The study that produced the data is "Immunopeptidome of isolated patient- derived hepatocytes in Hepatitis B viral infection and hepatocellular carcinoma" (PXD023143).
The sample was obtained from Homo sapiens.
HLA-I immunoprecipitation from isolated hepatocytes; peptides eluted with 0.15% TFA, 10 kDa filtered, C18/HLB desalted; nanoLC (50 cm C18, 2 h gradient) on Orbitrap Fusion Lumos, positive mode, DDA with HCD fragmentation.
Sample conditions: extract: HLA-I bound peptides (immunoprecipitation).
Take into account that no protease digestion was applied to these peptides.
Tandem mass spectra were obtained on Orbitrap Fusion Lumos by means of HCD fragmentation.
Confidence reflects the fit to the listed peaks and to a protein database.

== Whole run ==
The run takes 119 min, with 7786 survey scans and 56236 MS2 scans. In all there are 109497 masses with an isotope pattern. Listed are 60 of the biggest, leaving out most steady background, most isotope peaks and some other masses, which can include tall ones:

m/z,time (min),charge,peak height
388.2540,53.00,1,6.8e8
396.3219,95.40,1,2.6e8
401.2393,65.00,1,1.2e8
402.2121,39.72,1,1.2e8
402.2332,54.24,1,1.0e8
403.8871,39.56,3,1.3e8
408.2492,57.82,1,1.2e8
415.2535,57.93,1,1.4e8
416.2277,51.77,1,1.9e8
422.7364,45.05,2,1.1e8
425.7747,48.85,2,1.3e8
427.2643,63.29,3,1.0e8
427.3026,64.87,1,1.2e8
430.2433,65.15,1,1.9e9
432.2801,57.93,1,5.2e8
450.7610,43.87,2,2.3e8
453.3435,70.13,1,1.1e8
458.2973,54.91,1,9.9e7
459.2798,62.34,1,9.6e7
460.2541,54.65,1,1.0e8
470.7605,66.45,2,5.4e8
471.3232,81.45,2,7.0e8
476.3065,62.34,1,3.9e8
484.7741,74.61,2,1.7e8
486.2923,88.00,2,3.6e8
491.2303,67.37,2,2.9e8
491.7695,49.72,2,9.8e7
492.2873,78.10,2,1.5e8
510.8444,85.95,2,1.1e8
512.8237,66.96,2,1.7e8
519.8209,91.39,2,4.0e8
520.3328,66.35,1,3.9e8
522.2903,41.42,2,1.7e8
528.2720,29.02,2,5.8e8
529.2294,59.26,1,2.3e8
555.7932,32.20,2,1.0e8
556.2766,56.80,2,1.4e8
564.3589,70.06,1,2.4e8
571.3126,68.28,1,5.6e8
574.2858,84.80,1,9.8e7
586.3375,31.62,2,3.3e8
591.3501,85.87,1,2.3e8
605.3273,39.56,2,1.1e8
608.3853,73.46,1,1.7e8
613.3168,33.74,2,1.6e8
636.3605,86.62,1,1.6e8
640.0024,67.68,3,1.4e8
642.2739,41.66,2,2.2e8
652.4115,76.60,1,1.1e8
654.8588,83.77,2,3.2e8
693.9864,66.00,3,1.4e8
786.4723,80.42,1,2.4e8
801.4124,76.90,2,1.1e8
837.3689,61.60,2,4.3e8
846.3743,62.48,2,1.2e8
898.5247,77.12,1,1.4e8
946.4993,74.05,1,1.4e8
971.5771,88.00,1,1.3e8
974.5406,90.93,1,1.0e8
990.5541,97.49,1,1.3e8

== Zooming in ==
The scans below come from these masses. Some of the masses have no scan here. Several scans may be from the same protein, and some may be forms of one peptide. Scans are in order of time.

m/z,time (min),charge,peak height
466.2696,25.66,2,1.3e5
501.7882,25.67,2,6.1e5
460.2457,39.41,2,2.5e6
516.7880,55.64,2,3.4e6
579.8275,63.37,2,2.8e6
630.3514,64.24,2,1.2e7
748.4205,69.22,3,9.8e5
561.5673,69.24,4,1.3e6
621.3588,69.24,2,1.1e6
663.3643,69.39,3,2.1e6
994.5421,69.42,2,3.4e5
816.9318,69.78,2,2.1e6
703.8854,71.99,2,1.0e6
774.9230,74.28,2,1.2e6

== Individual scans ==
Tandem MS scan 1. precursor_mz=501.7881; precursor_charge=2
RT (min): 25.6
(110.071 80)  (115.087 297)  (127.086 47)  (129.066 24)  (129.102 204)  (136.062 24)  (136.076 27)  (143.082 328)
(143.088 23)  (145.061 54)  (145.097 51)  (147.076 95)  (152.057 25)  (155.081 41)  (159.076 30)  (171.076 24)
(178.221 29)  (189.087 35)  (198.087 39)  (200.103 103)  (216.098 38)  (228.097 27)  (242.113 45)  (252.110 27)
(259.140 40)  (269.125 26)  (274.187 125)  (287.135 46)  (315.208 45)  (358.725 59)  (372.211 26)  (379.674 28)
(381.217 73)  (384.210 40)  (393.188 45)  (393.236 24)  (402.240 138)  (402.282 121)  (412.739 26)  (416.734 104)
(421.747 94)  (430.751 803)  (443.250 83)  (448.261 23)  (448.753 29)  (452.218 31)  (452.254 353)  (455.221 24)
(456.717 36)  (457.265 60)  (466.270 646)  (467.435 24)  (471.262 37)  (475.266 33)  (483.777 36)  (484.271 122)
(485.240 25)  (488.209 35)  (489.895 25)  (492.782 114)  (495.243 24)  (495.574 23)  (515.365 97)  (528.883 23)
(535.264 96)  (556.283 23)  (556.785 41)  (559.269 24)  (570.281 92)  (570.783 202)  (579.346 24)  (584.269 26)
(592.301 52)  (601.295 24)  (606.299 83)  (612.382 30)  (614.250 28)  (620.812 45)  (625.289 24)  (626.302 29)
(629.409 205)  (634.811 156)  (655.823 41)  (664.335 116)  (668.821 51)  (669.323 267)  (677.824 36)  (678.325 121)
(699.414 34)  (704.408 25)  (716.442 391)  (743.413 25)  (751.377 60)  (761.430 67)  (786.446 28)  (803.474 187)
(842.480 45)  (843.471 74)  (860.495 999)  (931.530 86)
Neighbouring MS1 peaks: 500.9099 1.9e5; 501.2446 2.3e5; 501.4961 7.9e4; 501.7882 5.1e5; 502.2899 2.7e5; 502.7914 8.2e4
Putative IDs: {"AAGSSNLKRV": 0.99}
Interpreted peaks: 115.087 = a2 | 129.066 = AG internal | 143.082 = b2 | 145.061 = GS internal | 198.087 = AGS-H2O internal | 200.103 = b3 | 216.098 = AGS internal | 259.140 = a4 | 269.125 = b4-H2O | 274.187 = y2 | 287.135 = b4 | 315.208 = y5++ | 358.725 = y6++ | 393.236 = y7-H2O++ | 402.240 = y7++ | 402.282 = y3 | 421.747 = y8-H2O++ | 430.751 = y8++ | 443.250 = b9++ | 457.265 = y9-H2O++ | 466.270 = y9++ | 488.209 = b6 | 492.782 = prec-H2O++ | 515.365 = y4 | 584.269 = b7-NH3 | 601.295 = b7 | 612.382 = y5-NH3 | 629.409 = y5 | 699.414 = y6-NH3 | 716.442 = y6 | 786.446 = y7-NH3 | 803.474 = y7 | 842.480 = y8-H2O | 843.471 = y8-NH3 | 860.495 = y8 | 931.530 = y9

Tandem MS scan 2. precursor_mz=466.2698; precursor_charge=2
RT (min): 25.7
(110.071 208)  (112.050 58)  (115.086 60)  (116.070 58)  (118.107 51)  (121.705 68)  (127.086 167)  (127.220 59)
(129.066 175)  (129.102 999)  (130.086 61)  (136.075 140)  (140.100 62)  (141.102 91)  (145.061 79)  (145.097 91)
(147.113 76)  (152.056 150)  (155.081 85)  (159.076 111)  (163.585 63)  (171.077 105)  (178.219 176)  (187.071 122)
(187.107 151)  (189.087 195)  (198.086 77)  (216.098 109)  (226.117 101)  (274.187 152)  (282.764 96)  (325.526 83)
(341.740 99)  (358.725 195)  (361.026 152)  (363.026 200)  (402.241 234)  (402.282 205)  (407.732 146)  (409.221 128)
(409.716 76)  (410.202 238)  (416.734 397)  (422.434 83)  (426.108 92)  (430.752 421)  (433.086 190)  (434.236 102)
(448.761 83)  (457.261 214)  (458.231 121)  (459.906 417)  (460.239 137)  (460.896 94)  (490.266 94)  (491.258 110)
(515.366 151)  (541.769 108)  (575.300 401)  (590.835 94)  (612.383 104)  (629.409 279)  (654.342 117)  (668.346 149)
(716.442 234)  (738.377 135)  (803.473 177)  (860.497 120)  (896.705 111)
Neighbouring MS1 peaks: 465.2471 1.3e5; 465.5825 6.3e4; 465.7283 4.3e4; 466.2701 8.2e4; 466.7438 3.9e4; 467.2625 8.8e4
Relative to scan 1, this peptide measures about 71.04 Da lighter. The peaks in common include that scan's y4, y5, y6, y6++, y7, y7++, y8 and y8++. Moved by the same mass, divided by the ion's charge: scan 1's b3 to 129.066 (b2 here), b4 to 216.098 (b3 here), b9++ to 407.732 (b8++ here).
Putative IDs: {"AGSSNLKRV": 0.99}
Interpreted peaks: 129.066 = b2 | 198.086 = b3-H2O | 216.098 = b3 | 274.187 = y2 | 358.725 = y6++ | 402.241 = y7++ | 402.282 = y3 | 407.732 = b8++ | 430.752 = y8++ | 457.261 = prec-H2O++ | 515.366 = y4 | 612.383 = y5-NH3 | 629.409 = y5 | 716.442 = y6 | 803.473 = y7 | 860.497 = y8

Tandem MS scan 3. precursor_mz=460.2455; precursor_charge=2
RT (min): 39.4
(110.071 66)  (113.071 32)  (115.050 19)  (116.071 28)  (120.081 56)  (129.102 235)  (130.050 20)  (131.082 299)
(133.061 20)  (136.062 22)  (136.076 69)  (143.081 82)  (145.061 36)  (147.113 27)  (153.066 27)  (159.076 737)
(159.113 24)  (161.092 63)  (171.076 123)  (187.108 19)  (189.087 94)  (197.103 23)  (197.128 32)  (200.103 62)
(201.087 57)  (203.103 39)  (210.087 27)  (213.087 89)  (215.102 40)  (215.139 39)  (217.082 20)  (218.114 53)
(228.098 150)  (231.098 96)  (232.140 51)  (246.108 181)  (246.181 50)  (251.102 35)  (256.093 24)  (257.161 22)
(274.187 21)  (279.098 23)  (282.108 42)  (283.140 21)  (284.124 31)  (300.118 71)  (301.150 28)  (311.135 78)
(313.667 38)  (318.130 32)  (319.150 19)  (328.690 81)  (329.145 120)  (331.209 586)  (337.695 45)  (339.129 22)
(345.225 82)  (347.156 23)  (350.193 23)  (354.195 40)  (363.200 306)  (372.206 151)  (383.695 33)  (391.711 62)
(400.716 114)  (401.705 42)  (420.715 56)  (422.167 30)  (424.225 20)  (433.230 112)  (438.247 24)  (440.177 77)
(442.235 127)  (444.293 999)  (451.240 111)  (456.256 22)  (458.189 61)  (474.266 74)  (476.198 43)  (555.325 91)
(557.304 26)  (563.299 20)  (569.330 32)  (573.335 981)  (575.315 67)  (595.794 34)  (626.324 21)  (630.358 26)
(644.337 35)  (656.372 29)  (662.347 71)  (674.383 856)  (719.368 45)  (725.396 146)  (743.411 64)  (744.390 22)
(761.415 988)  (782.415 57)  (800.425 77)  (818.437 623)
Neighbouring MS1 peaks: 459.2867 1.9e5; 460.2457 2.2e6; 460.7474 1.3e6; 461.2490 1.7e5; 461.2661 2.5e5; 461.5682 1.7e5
Putative IDs: {"TGSTEIGRV": 0.99}
Interpreted peaks: 131.082 = a2 | 145.061 = GS internal | 159.076 = b2 | 161.092 = ST-CO internal | 171.076 = ST-H2O internal | 189.087 = ST internal | 203.103 = TE-CO internal | 213.087 = TE-H2O internal | 218.114 = a3 | 228.098 = b3-H2O | 231.098 = TE internal | 246.108 = b3 | 257.161 = y2-NH3 | 274.187 = y2 | 300.118 = STE-H2O internal | 318.130 = STE internal | 328.690 = y6-H2O++ | 329.145 = b4-H2O | 331.209 = y3 | 337.695 = y6++ | 347.156 = b4 | 372.206 = y7-H2O++ | 400.716 = y8-H2O++ | 401.705 = b8++ | 444.293 = y4 | 451.240 = prec-H2O++ | 456.256 = EIGR internal | 458.189 = b5-H2O | 476.198 = b5 | 555.325 = y5-H2O | 573.335 = y5 | 656.372 = y6-H2O | 674.383 = y6 | 743.411 = y7-H2O | 744.390 = y7-NH3 | 761.415 = y7 | 800.425 = y8-H2O | 818.437 = y8

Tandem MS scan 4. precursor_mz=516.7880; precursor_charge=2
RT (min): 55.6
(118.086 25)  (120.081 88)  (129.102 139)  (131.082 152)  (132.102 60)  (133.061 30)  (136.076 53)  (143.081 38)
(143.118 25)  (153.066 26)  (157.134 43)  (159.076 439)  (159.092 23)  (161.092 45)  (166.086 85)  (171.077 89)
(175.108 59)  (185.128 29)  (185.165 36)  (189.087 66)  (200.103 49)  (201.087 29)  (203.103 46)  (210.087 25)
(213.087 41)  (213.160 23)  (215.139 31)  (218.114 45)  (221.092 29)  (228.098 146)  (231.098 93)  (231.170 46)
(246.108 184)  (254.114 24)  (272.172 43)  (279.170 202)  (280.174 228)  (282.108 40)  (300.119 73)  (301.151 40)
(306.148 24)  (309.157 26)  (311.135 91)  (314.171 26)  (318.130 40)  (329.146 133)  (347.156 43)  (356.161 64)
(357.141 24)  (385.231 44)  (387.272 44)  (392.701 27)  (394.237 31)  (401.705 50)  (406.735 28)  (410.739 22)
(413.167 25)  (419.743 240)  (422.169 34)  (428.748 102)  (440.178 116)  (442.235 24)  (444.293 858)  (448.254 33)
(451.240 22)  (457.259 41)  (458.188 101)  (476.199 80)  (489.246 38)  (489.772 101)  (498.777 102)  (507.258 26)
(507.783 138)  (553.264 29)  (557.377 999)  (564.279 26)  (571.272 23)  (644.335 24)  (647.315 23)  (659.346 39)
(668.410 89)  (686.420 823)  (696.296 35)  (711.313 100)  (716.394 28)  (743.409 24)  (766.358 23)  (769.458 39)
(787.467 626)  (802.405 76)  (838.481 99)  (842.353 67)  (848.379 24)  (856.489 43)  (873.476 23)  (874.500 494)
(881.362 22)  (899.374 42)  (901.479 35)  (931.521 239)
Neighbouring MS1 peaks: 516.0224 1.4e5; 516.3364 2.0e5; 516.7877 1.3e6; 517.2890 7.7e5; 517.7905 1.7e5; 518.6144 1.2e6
Relative to scan 3, this peptide measures about 113.09 Da heavier. The peaks in common include that scan's b2, b3, b4, b5 and b8++. Moved by the same mass: scan 3's y2 to 387.272 (y3 here), y3 to 444.293 (y4 here), y4 to 557.377 (y5 here), y5 to 686.420 (y6 here), y6 to 787.467 (y7 here).
Putative IDs: {"TGSTEIGRVI": 0.99}
Interpreted peaks: 131.082 = a2 | 132.102 = y1 | 159.076 = b2 | 161.092 = ST-CO internal | 171.077 = ST-H2O internal | 189.087 = ST internal | 203.103 = TE-CO internal | 213.087 = TE-H2O internal | 213.160 = y2-H2O | 218.114 = a3 | 228.098 = b3-H2O | 231.098 = TE internal | 231.170 = y2 | 246.108 = b3 | 300.119 = STE-H2O internal | 318.130 = STE internal | 329.146 = b4-H2O | 347.156 = b4 | 385.231 = y7-H2O++ | 387.272 = y3 | 392.701 = b8-H2O++ | 394.237 = y7++ | 401.705 = b8++ | 428.748 = y8-H2O++ | 442.235 = b9-H2O++ | 444.293 = y4 | 451.240 = b9++ | 457.259 = y9-H2O++ | 458.188 = b5-H2O | 476.199 = b5 | 507.783 = prec-H2O++ | 557.377 = y5 | 571.272 = b6-H2O | 668.410 = y6-H2O | 686.420 = y6 | 769.458 = y7-H2O | 787.467 = y7 | 802.405 = b8 | 856.489 = y8-H2O | 873.476 = a9 | 874.500 = y8 | 901.479 = b9 | 931.521 = y9

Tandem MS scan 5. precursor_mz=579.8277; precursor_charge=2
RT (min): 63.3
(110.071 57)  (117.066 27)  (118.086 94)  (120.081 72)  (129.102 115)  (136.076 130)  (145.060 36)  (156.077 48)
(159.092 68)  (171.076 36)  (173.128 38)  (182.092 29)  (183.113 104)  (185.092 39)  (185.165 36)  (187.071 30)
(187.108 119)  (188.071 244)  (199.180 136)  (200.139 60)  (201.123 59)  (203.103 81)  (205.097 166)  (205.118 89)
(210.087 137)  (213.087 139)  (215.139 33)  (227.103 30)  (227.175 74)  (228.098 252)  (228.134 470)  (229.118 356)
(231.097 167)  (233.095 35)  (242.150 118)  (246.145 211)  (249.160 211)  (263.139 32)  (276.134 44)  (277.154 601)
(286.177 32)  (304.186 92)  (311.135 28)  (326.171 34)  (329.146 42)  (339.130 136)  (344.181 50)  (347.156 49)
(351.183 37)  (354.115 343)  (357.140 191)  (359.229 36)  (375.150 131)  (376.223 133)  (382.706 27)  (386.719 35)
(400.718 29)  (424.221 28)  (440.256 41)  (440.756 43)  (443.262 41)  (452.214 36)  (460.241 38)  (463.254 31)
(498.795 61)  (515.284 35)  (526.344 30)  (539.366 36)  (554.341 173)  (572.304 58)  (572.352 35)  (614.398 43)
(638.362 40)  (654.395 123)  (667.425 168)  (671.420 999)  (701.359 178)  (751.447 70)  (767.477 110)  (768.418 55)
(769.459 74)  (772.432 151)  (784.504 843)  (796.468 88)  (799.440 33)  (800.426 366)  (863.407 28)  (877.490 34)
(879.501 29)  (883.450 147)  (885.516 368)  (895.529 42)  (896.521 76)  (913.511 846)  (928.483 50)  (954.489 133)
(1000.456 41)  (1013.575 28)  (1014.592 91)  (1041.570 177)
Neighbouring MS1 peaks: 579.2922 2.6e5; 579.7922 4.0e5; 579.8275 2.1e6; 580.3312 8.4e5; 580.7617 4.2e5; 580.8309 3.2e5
Putative IDs: {"GSTEIGRVIQV": 0.99}
Interpreted peaks: 117.066 = a2 | 118.086 = y1 | 145.060 = b2 | 203.103 = TE-CO internal | 213.087 = TE-H2O internal | 228.098 = b3-H2O | 228.134 = y2-H2O | 229.118 = y2-NH3 | 231.097 = TE internal | 242.150 = IQ internal | 246.145 = y2 | 326.171 = TEI-H2O internal | 344.181 = TEI internal | 347.156 = a4 | 351.183 = b7++ | 357.140 = b4-H2O | 359.229 = y3 | 375.150 = b4 | 400.718 = b8++ | 498.795 = y9-H2O++ | 614.398 = y5 | 654.395 = y6-NH3 | 671.420 = y6 | 701.359 = b7 | 767.477 = y7-NH3 | 772.432 = a8 | 784.504 = y7 | 800.426 = b8 | 885.516 = a9 | 895.529 = y8-H2O | 896.521 = y8-NH3 | 913.511 = b9 | 1013.575 = a10 | 1014.592 = y9 | 1041.570 = b10

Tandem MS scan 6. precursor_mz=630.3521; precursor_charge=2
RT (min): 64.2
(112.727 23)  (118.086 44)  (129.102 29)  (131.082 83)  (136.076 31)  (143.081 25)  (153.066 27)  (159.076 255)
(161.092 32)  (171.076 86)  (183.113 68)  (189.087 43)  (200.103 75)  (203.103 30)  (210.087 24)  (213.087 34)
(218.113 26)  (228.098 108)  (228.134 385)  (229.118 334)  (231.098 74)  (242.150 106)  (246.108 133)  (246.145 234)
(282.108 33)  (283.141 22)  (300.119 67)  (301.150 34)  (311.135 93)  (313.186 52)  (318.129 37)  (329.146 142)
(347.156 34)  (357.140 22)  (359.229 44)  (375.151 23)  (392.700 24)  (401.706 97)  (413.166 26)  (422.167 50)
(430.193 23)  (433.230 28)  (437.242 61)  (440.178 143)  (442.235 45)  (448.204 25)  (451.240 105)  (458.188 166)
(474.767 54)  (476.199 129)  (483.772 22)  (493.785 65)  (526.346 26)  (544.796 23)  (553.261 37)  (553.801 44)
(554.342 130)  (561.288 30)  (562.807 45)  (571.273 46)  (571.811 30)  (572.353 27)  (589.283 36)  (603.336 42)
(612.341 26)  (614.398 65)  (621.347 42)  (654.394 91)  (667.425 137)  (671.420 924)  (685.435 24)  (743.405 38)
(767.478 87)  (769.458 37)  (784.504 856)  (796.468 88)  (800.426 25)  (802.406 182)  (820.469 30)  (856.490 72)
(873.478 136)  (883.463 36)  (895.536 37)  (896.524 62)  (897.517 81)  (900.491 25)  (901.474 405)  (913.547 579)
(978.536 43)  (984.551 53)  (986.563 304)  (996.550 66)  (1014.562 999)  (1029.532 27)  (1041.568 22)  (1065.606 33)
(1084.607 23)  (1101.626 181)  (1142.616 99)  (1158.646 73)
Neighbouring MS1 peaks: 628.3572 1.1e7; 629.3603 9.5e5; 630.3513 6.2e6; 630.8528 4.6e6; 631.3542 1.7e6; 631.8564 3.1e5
Against scan 5, the neutral mass is about 101.05 Da heavier. Shared peaks include scan 5's y1, y2, y3, y5, y6 and y7. Shifted by that mass, divided by the ion's charge: that scan's b2 to 246.108 (b3 here), b4 to 476.199 (b5 here), b7 to 802.406 (b8 here), b7++ to 401.706 (b8++ here), b8 to 901.474 (b9 here).
Putative IDs: {"TGSTEIGRVIQV": 0.99}
Interpreted peaks: 118.086 = y1 | 131.082 = a2 | 159.076 = b2 | 161.092 = ST-CO internal | 171.076 = ST-H2O internal | 189.087 = ST internal | 203.103 = TE-CO internal | 213.087 = TE-H2O internal | 218.113 = a3 | 228.098 = b3-H2O | 228.134 = y2-H2O | 229.118 = y2-NH3 | 231.098 = TE internal | 242.150 = IQ internal | 246.108 = b3 | 246.145 = y2 | 300.119 = STE-H2O internal | 318.129 = STE internal | 329.146 = b4-H2O | 347.156 = b4 | 359.229 = y3 | 375.151 = GSTE internal | 392.700 = b8-H2O++ | 401.706 = b8++ | 442.235 = b9-H2O++ | 448.204 = a5 | 451.240 = b9++ | 458.188 = b5-H2O | 476.199 = b5 | 561.288 = a6 | 562.807 = b11-H2O++ | 571.273 = b6-H2O | 571.811 = b11++ | 589.283 = b6 | 614.398 = y5 | 621.347 = prec-H2O++ | 654.394 = y6-NH3 | 671.420 = y6 | 767.478 = y7-NH3 | 784.504 = y7 | 802.406 = b8 | 873.478 = a9 | 883.463 = b9-H2O | 895.536 = y8-H2O | 896.524 = y8-NH3 | 901.474 = b9 | 913.547 = y8 | 986.563 = a10 | 996.550 = b10-H2O | 1014.562 = b10 | 1084.607 = y10-NH3 | 1101.626 = y10 | 1142.616 = b11 | 1158.646 = y11

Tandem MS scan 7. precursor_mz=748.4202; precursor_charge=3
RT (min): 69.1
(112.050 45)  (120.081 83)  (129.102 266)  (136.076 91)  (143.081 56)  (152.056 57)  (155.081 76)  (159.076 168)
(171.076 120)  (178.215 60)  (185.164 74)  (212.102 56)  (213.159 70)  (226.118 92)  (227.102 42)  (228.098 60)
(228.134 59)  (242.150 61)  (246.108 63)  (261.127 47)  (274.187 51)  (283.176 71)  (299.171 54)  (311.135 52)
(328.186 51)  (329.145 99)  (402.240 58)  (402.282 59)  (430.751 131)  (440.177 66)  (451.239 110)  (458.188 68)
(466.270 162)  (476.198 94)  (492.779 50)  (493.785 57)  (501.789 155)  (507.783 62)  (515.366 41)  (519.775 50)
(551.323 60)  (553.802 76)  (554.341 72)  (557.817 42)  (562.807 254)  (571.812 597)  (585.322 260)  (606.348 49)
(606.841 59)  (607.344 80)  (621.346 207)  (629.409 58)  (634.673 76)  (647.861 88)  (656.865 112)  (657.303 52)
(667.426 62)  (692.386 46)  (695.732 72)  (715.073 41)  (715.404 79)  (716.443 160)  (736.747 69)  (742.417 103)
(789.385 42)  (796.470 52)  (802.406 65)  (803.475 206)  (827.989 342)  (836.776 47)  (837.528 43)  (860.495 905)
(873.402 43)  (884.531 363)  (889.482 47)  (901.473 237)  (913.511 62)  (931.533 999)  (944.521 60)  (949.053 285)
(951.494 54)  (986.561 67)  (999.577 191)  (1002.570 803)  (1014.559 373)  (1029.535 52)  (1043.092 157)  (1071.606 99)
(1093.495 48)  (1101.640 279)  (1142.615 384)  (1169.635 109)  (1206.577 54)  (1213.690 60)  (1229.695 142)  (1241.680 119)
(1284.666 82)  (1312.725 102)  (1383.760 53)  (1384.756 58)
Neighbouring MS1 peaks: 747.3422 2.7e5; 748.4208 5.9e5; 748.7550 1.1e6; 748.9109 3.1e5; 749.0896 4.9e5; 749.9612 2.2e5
Against scan 6, this peptide measures about 983.55 Da heavier. Recurring here: that scan's b3, b5, b8, b9, b9++, b10, b11 and b11++. Shifted by that mass: that scan's y1 to 1101.640 (y11 here), y2 to 1229.695 (y12 here).
Putative IDs: {"TGSTEIGRVIQVAAGSSNLKRV": 0.99}
Interpreted peaks: 143.081 = AA internal | 159.076 = b2 | 185.164 = VI-CO internal | 213.159 = VI internal | 228.098 = b3-H2O | 228.134 = QV internal | 242.150 = IQ internal | 246.108 = b3 | 274.187 = y2 | 299.171 = QVA internal | 329.145 = b4-H2O | 402.240 = y7++ | 402.282 = y3 | 430.751 = y8++ | 451.239 = b9++ | 458.188 = b5-H2O | 466.270 = y9++ | 476.198 = b5 | 492.779 = y10-H2O++ | 501.789 = y10++ | 507.783 = b10++ | 515.366 = y4 | 551.323 = y11++ | 562.807 = b11-H2O++ | 571.812 = b11++ | 606.348 = y12-H2O++ | 606.841 = y12-NH3++ | 607.344 = y12-NH3++ 13C | 621.346 = b12++ | 629.409 = y5 | 647.861 = b13-H2O++ | 656.865 = b13++ | 692.386 = b14++ | 695.732 = y20+++ | 716.443 = y6 | 742.417 = prec-H2O+++ | 802.406 = b8 | 803.475 = y7 | 827.989 = y16++ | 860.495 = y8 | 884.531 = y17++ | 901.473 = b9 | 931.533 = y9 | 949.053 = y18++ | 986.561 = a10 | 999.577 = y19++ | 1002.570 = y10 | 1014.559 = b10 | 1043.092 = y20++ | 1071.606 = y21++ | 1101.640 = y11 | 1142.615 = b11 | 1213.690 = a12 | 1229.695 = y12 | 1241.680 = b12 | 1312.725 = b13 | 1383.760 = b14 | 1384.756 = b14 13C

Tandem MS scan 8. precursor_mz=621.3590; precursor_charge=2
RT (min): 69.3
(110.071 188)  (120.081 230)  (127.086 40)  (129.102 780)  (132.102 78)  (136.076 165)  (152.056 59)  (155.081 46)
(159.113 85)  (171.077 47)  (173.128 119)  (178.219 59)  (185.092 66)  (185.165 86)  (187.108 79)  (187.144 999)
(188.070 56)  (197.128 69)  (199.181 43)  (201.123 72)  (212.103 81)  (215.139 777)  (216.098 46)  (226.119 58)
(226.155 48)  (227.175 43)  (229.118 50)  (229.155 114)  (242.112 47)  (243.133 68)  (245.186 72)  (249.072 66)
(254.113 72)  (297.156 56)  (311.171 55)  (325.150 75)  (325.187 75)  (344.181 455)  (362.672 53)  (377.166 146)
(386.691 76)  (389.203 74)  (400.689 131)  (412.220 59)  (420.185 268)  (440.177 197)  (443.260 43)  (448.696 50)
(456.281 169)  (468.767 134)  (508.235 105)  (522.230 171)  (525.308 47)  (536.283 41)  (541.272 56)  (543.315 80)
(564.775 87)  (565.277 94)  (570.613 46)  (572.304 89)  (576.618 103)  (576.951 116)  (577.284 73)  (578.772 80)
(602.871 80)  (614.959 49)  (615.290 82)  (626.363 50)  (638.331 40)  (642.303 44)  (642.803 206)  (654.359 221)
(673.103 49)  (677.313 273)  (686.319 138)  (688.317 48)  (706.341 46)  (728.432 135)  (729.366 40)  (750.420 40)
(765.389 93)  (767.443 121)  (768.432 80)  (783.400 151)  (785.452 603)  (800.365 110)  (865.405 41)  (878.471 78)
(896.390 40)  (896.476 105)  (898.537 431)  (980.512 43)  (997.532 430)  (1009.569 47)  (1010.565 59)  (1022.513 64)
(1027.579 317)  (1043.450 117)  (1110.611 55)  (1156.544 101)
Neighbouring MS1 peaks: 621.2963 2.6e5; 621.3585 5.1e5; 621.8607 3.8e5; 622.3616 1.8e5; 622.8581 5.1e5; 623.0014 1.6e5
Putative IDs: {"TLELGGKSPNII": 0.99}
Interpreted peaks: 132.102 = y1 | 187.144 = a2 | 197.128 = b2-H2O | 215.139 = b2 | 227.175 = y2-H2O | 245.186 = y2 | 325.187 = PNI internal | 344.181 = b3 | 412.220 = SPNI internal | 456.281 = y4 | 525.308 = y5-H2O | 543.315 = y5 | 728.432 = y7 | 767.443 = y8-H2O | 768.432 = b8-H2O | 785.452 = y8 | 898.537 = y9 | 980.512 = b10-NH3 | 997.532 = b10 | 1009.569 = y10-H2O | 1010.565 = y10-H2O 13C | 1027.579 = y10 | 1110.611 = b11

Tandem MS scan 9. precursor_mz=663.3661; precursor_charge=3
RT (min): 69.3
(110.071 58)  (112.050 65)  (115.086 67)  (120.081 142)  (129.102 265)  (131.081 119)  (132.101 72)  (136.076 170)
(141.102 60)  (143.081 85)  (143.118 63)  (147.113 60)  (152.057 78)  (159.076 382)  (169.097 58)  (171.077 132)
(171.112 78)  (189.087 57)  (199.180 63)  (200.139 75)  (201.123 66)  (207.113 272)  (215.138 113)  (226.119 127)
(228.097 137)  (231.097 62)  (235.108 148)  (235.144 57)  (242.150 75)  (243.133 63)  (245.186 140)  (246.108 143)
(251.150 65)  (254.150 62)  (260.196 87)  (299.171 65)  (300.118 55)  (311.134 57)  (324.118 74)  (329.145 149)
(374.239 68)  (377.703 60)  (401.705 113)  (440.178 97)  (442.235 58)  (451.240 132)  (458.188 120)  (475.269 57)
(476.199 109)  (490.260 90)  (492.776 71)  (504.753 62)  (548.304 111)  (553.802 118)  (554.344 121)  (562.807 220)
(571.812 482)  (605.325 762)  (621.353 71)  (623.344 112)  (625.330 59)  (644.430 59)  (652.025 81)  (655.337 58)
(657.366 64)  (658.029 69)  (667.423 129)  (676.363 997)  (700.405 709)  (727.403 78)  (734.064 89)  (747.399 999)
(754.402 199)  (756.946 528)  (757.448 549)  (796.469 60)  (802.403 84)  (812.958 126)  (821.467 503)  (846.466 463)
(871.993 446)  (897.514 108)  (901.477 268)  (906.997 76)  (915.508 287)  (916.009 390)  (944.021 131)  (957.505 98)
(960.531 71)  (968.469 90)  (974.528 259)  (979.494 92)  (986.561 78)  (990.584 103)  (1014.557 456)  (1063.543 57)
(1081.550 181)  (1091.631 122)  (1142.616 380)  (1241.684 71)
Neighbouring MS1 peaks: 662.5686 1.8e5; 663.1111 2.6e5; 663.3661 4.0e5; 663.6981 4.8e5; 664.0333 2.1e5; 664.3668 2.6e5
Compared with scan 7, the neutral mass is about 255.16 Da lighter. Shared peaks include scan 7's b5, b8, b9, b9++, b10, b11, b11++ and b12. Moved by the same mass: scan 7's y4 to 260.196 (y2 here), y5 to 374.239 (y3 here), y7 to 548.304 (y5 here), y8 to 605.325 (y6 here), y9 to 676.363 (y7 here).
Putative IDs: {"TGSTEIGRVIQVAAGSSNLK": 0.99}
Interpreted peaks: 115.086 = AA-CO internal | 129.102 = y1-H2O | 131.081 = a2 | 143.081 = AA internal | 143.118 = IG-CO internal | 147.113 = y1 | 159.076 = b2 | 171.077 = ST-H2O internal | 171.112 = IG internal | 189.087 = ST internal | 215.138 = EI-CO internal | 228.097 = b3-H2O | 231.097 = TE internal | 242.150 = IQ internal | 243.133 = EI internal | 246.108 = b3 | 260.196 = y2 | 299.171 = QVA internal | 329.145 = b4-H2O | 374.239 = y3 | 401.705 = b8++ | 442.235 = b9-H2O++ | 451.240 = b9++ | 458.188 = b5-H2O | 476.199 = b5 | 548.304 = y5 | 562.807 = b11-H2O++ | 571.812 = b11++ | 605.325 = y6 | 657.366 = prec-H2O+++ | 676.363 = y7 | 700.405 = y14++ | 747.399 = y8 | 756.946 = y15++ | 757.448 = y15++ 13C | 802.403 = b8 | 812.958 = y16-NH3++ | 821.467 = y16++ | 846.466 = y9 | 871.993 = y17++ | 901.477 = b9 | 906.997 = y18-NH3++ | 915.508 = y18++ | 916.009 = y18++ 13C | 944.021 = y19++ | 957.505 = y10-NH3 | 974.528 = y10 | 986.561 = a10 | 1014.557 = b10 | 1142.616 = b11 | 1241.684 = b12

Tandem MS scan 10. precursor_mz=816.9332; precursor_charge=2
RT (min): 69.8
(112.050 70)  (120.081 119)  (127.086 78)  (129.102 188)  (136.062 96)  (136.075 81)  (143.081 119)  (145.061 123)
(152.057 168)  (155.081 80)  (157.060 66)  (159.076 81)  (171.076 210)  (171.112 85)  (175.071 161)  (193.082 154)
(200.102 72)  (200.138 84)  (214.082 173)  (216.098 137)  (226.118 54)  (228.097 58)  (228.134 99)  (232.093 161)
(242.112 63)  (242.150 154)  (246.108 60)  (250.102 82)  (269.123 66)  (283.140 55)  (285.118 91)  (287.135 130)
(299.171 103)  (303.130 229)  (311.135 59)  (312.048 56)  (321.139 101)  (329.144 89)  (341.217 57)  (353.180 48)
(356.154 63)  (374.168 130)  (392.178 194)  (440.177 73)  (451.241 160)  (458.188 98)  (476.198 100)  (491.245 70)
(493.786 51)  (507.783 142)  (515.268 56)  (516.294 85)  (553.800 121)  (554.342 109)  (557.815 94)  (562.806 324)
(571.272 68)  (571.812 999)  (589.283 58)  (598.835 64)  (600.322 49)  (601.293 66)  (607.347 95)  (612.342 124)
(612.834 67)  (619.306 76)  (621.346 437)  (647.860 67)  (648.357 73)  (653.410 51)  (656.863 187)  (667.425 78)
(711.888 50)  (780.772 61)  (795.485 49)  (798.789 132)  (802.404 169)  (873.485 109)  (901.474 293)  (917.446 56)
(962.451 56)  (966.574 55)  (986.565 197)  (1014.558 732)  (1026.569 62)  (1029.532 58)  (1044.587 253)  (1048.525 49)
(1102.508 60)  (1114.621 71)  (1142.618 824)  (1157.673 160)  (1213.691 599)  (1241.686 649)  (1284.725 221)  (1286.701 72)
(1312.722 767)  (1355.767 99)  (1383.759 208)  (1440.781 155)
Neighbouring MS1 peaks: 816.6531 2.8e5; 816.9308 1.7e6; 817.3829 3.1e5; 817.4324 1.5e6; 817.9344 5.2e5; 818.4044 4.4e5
Against scan 9, the neutral mass is about 355.22 Da lighter. Recurring here: scan 9's b5, b8, b9, b9++, b10, b11, b11++ and b12. Shifted by that mass: scan 9's y5 to 193.082 (y2 here), y6 to 250.102 (y3 here), y7 to 321.139 (y4 here), y8 to 392.178 (y5 here), y9 to 491.245 (y6 here).
Putative IDs: {"TGSTEIGRVIQVAAGSS": 0.99}
Interpreted peaks: 143.081 = AA internal | 145.061 = GS internal | 159.076 = b2 | 171.112 = IG internal | 175.071 = y2-H2O | 193.082 = y2 | 200.102 = AAG internal | 200.138 = QV-CO internal | 216.098 = AGS internal | 228.097 = b3-H2O | 228.134 = QV internal | 232.093 = y3-H2O | 242.150 = IQ internal | 246.108 = b3 | 250.102 = y3 | 287.135 = AAGS internal | 299.171 = QVA internal | 303.130 = y4-H2O | 321.139 = y4 | 329.144 = b4-H2O | 341.217 = VIQ internal | 374.168 = y5-H2O | 392.178 = y5 | 451.241 = b9++ | 458.188 = b5-H2O | 476.198 = b5 | 491.245 = y6 | 507.783 = b10++ | 562.806 = b11-H2O++ | 571.272 = b6-H2O | 571.812 = b11++ | 589.283 = b6 | 601.293 = y7-H2O | 612.342 = b12-H2O++ | 612.834 = b12-NH3++ | 619.306 = y7 | 621.346 = b12++ | 647.860 = b13-H2O++ | 648.357 = b13-NH3++ | 656.863 = b13++ | 711.888 = b15-H2O++ | 802.404 = b8 | 873.485 = a9 | 901.474 = b9 | 986.565 = a10 | 1014.558 = b10 | 1026.569 = y11-H2O | 1044.587 = y11 | 1114.621 = a11 | 1142.618 = b11 | 1157.673 = y12 | 1213.691 = a12 | 1241.686 = b12 | 1284.725 = a13 | 1286.701 = y13 | 1312.722 = b13 | 1355.767 = a14 | 1383.759 = b14 | 1440.781 = b15

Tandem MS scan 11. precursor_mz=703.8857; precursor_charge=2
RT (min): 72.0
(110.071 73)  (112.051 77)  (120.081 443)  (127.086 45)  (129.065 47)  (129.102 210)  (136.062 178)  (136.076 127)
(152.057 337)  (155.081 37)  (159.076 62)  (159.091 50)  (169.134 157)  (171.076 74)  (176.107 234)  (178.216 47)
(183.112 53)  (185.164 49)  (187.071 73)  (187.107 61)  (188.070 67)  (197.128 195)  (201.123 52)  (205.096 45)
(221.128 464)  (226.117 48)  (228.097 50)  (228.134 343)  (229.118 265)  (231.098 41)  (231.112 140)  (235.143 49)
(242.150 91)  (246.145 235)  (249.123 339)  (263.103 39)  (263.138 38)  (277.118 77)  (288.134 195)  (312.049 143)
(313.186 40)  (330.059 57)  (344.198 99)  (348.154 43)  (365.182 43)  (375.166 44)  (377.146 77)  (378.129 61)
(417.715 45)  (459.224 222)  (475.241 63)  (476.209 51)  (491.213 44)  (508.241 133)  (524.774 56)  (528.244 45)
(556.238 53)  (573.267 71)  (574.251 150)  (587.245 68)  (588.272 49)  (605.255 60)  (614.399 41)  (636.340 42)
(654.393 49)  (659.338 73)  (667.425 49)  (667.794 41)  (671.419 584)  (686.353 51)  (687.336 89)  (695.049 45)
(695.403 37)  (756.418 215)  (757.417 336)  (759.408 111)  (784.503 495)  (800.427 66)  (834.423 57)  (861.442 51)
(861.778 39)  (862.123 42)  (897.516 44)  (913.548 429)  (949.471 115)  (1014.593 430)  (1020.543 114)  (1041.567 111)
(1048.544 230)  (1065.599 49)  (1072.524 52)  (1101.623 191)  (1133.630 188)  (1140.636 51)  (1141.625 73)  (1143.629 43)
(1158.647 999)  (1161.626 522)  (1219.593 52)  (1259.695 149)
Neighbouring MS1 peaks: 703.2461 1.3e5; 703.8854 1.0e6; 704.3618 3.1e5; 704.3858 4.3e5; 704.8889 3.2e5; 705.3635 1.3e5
Against scan 6, this peptide measures about 147.07 Da heavier. The peaks in common include scan 6's y2, y5, y6, y7, y8, y10 and y11. Moved by the same mass, divided by the ion's charge: that scan's b8 to 949.471 (b9 here), b8++ to 475.241 (b9++ here), b9 to 1048.544 (b10 here), b9++ to 524.774 (b10++ here), b10 to 1161.626 (b11 here).
Putative IDs: {"FTGSTEIGRVIQV": 0.99}
Interpreted peaks: 120.081 = imm F | 159.076 = TG internal | 221.128 = a2 | 228.134 = y2-H2O | 229.118 = y2-NH3 | 231.098 = TE internal | 231.112 = b2-H2O | 242.150 = IQ internal | 246.145 = y2 | 249.123 = b2 | 288.134 = b3-H2O | 375.166 = b4-H2O | 475.241 = b9++ | 476.209 = b5-H2O | 524.774 = b10++ | 605.255 = b6-H2O | 614.399 = y5 | 636.340 = b12-H2O++ | 654.393 = y6-NH3 | 671.419 = y6 | 784.503 = y7 | 913.548 = y8 | 949.471 = b9 | 1014.593 = y9 | 1020.543 = a10 | 1048.544 = b10 | 1101.623 = y10 | 1133.630 = a11 | 1140.636 = y11-H2O | 1141.625 = y11-NH3 | 1158.647 = y11 | 1161.626 = b11 | 1259.695 = y12

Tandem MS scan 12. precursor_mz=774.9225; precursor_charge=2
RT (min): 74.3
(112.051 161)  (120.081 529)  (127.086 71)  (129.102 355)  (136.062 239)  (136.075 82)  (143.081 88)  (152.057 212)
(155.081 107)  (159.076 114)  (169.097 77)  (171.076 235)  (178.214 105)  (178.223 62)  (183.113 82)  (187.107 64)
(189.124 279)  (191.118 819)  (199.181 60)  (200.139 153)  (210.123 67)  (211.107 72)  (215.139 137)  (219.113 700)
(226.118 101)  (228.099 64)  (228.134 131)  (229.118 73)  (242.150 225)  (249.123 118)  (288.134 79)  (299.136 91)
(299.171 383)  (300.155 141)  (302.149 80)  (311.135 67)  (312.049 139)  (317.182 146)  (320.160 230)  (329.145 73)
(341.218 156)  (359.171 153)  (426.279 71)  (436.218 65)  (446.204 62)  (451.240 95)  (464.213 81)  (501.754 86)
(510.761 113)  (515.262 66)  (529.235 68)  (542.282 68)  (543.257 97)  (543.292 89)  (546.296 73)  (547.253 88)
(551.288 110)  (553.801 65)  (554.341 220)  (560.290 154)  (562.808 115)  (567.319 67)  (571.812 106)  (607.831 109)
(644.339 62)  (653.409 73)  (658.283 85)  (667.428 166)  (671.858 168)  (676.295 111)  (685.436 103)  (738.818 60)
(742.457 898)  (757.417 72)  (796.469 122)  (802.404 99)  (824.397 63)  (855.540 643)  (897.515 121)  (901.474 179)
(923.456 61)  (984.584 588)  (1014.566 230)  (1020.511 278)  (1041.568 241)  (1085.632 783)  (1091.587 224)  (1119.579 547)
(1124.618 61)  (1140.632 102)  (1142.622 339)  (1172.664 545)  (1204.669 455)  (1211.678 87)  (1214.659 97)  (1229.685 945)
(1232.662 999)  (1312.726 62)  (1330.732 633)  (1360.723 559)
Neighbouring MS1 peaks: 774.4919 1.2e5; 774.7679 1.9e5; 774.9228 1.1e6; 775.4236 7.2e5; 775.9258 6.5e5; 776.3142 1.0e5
Putative IDs: {"AFTGSTEIGRVIQVA": 0.99}
Interpreted peaks: 120.081 = imm F | 159.076 = TG internal | 189.124 = y2 | 191.118 = a2 | 200.139 = QV-CO internal | 219.113 = b2 | 228.134 = QV internal | 242.150 = IQ internal | 249.123 = FT internal | 299.171 = y3-H2O | 300.155 = y3-NH3 | 302.149 = b3-H2O | 317.182 = y3 | 320.160 = b3 | 341.218 = VIQ internal | 359.171 = b4-H2O | 426.279 = IGRV internal | 436.218 = a5 | 446.204 = b5-H2O | 464.213 = b5 | 501.754 = b10-H2O++ | 510.761 = b10++ | 547.253 = b6-H2O | 551.288 = b11-H2O++ | 560.290 = b11++ | 607.831 = b12-H2O++ | 671.858 = b13-H2O++ | 676.295 = b7-H2O | 685.436 = y6 | 742.457 = y7 | 855.540 = y8 | 984.584 = y9 | 1020.511 = b10 | 1085.632 = y10 | 1091.587 = a11 | 1119.579 = b11 | 1172.664 = y11 | 1204.669 = a12 | 1211.678 = y12-H2O | 1214.659 = b12-H2O | 1229.685 = y12 | 1232.662 = b12 | 1312.726 = y13-H2O | 1330.732 = y13 | 1360.723 = b13

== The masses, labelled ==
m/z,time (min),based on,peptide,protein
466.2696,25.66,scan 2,AGSSNLKRV,ALDH2
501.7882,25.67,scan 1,AAGSSNLKRV,ALDH2
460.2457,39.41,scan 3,TGSTEIGRV,ALDH2
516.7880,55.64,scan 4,TGSTEIGRVI,ALDH2
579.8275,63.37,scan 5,GSTEIGRVIQV,ALDH2
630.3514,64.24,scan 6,TGSTEIGRVIQV,ALDH2
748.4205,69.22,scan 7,TGSTEIGRVIQVAAGSSNLKRV,ALDH2
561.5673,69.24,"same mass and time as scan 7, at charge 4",TGSTEIGRVIQVAAGSSNLKRV,ALDH2
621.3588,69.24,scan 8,TLELGGKSPNII,ALDH2 (or a close relative)
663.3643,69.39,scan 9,TGSTEIGRVIQVAAGSSNLK,ALDH2
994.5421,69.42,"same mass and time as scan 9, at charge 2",TGSTEIGRVIQVAAGSSNLK,ALDH2
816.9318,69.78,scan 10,TGSTEIGRVIQVAAGSS,ALDH2
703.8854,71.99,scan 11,FTGSTEIGRVIQV,ALDH2
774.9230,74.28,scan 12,AFTGSTEIGRVIQVA,ALDH2

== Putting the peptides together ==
- Scans 1, 2, 3, 4, 5, 6, 7, 8, 9, 10, 11 and 12: 12 peptides of Aldehyde dehydrogenase, mitochondrial (ALDH2, P05091). These scans cover residues 259-294 of its 517 residues. 1 of the peptides could also come from a close relative.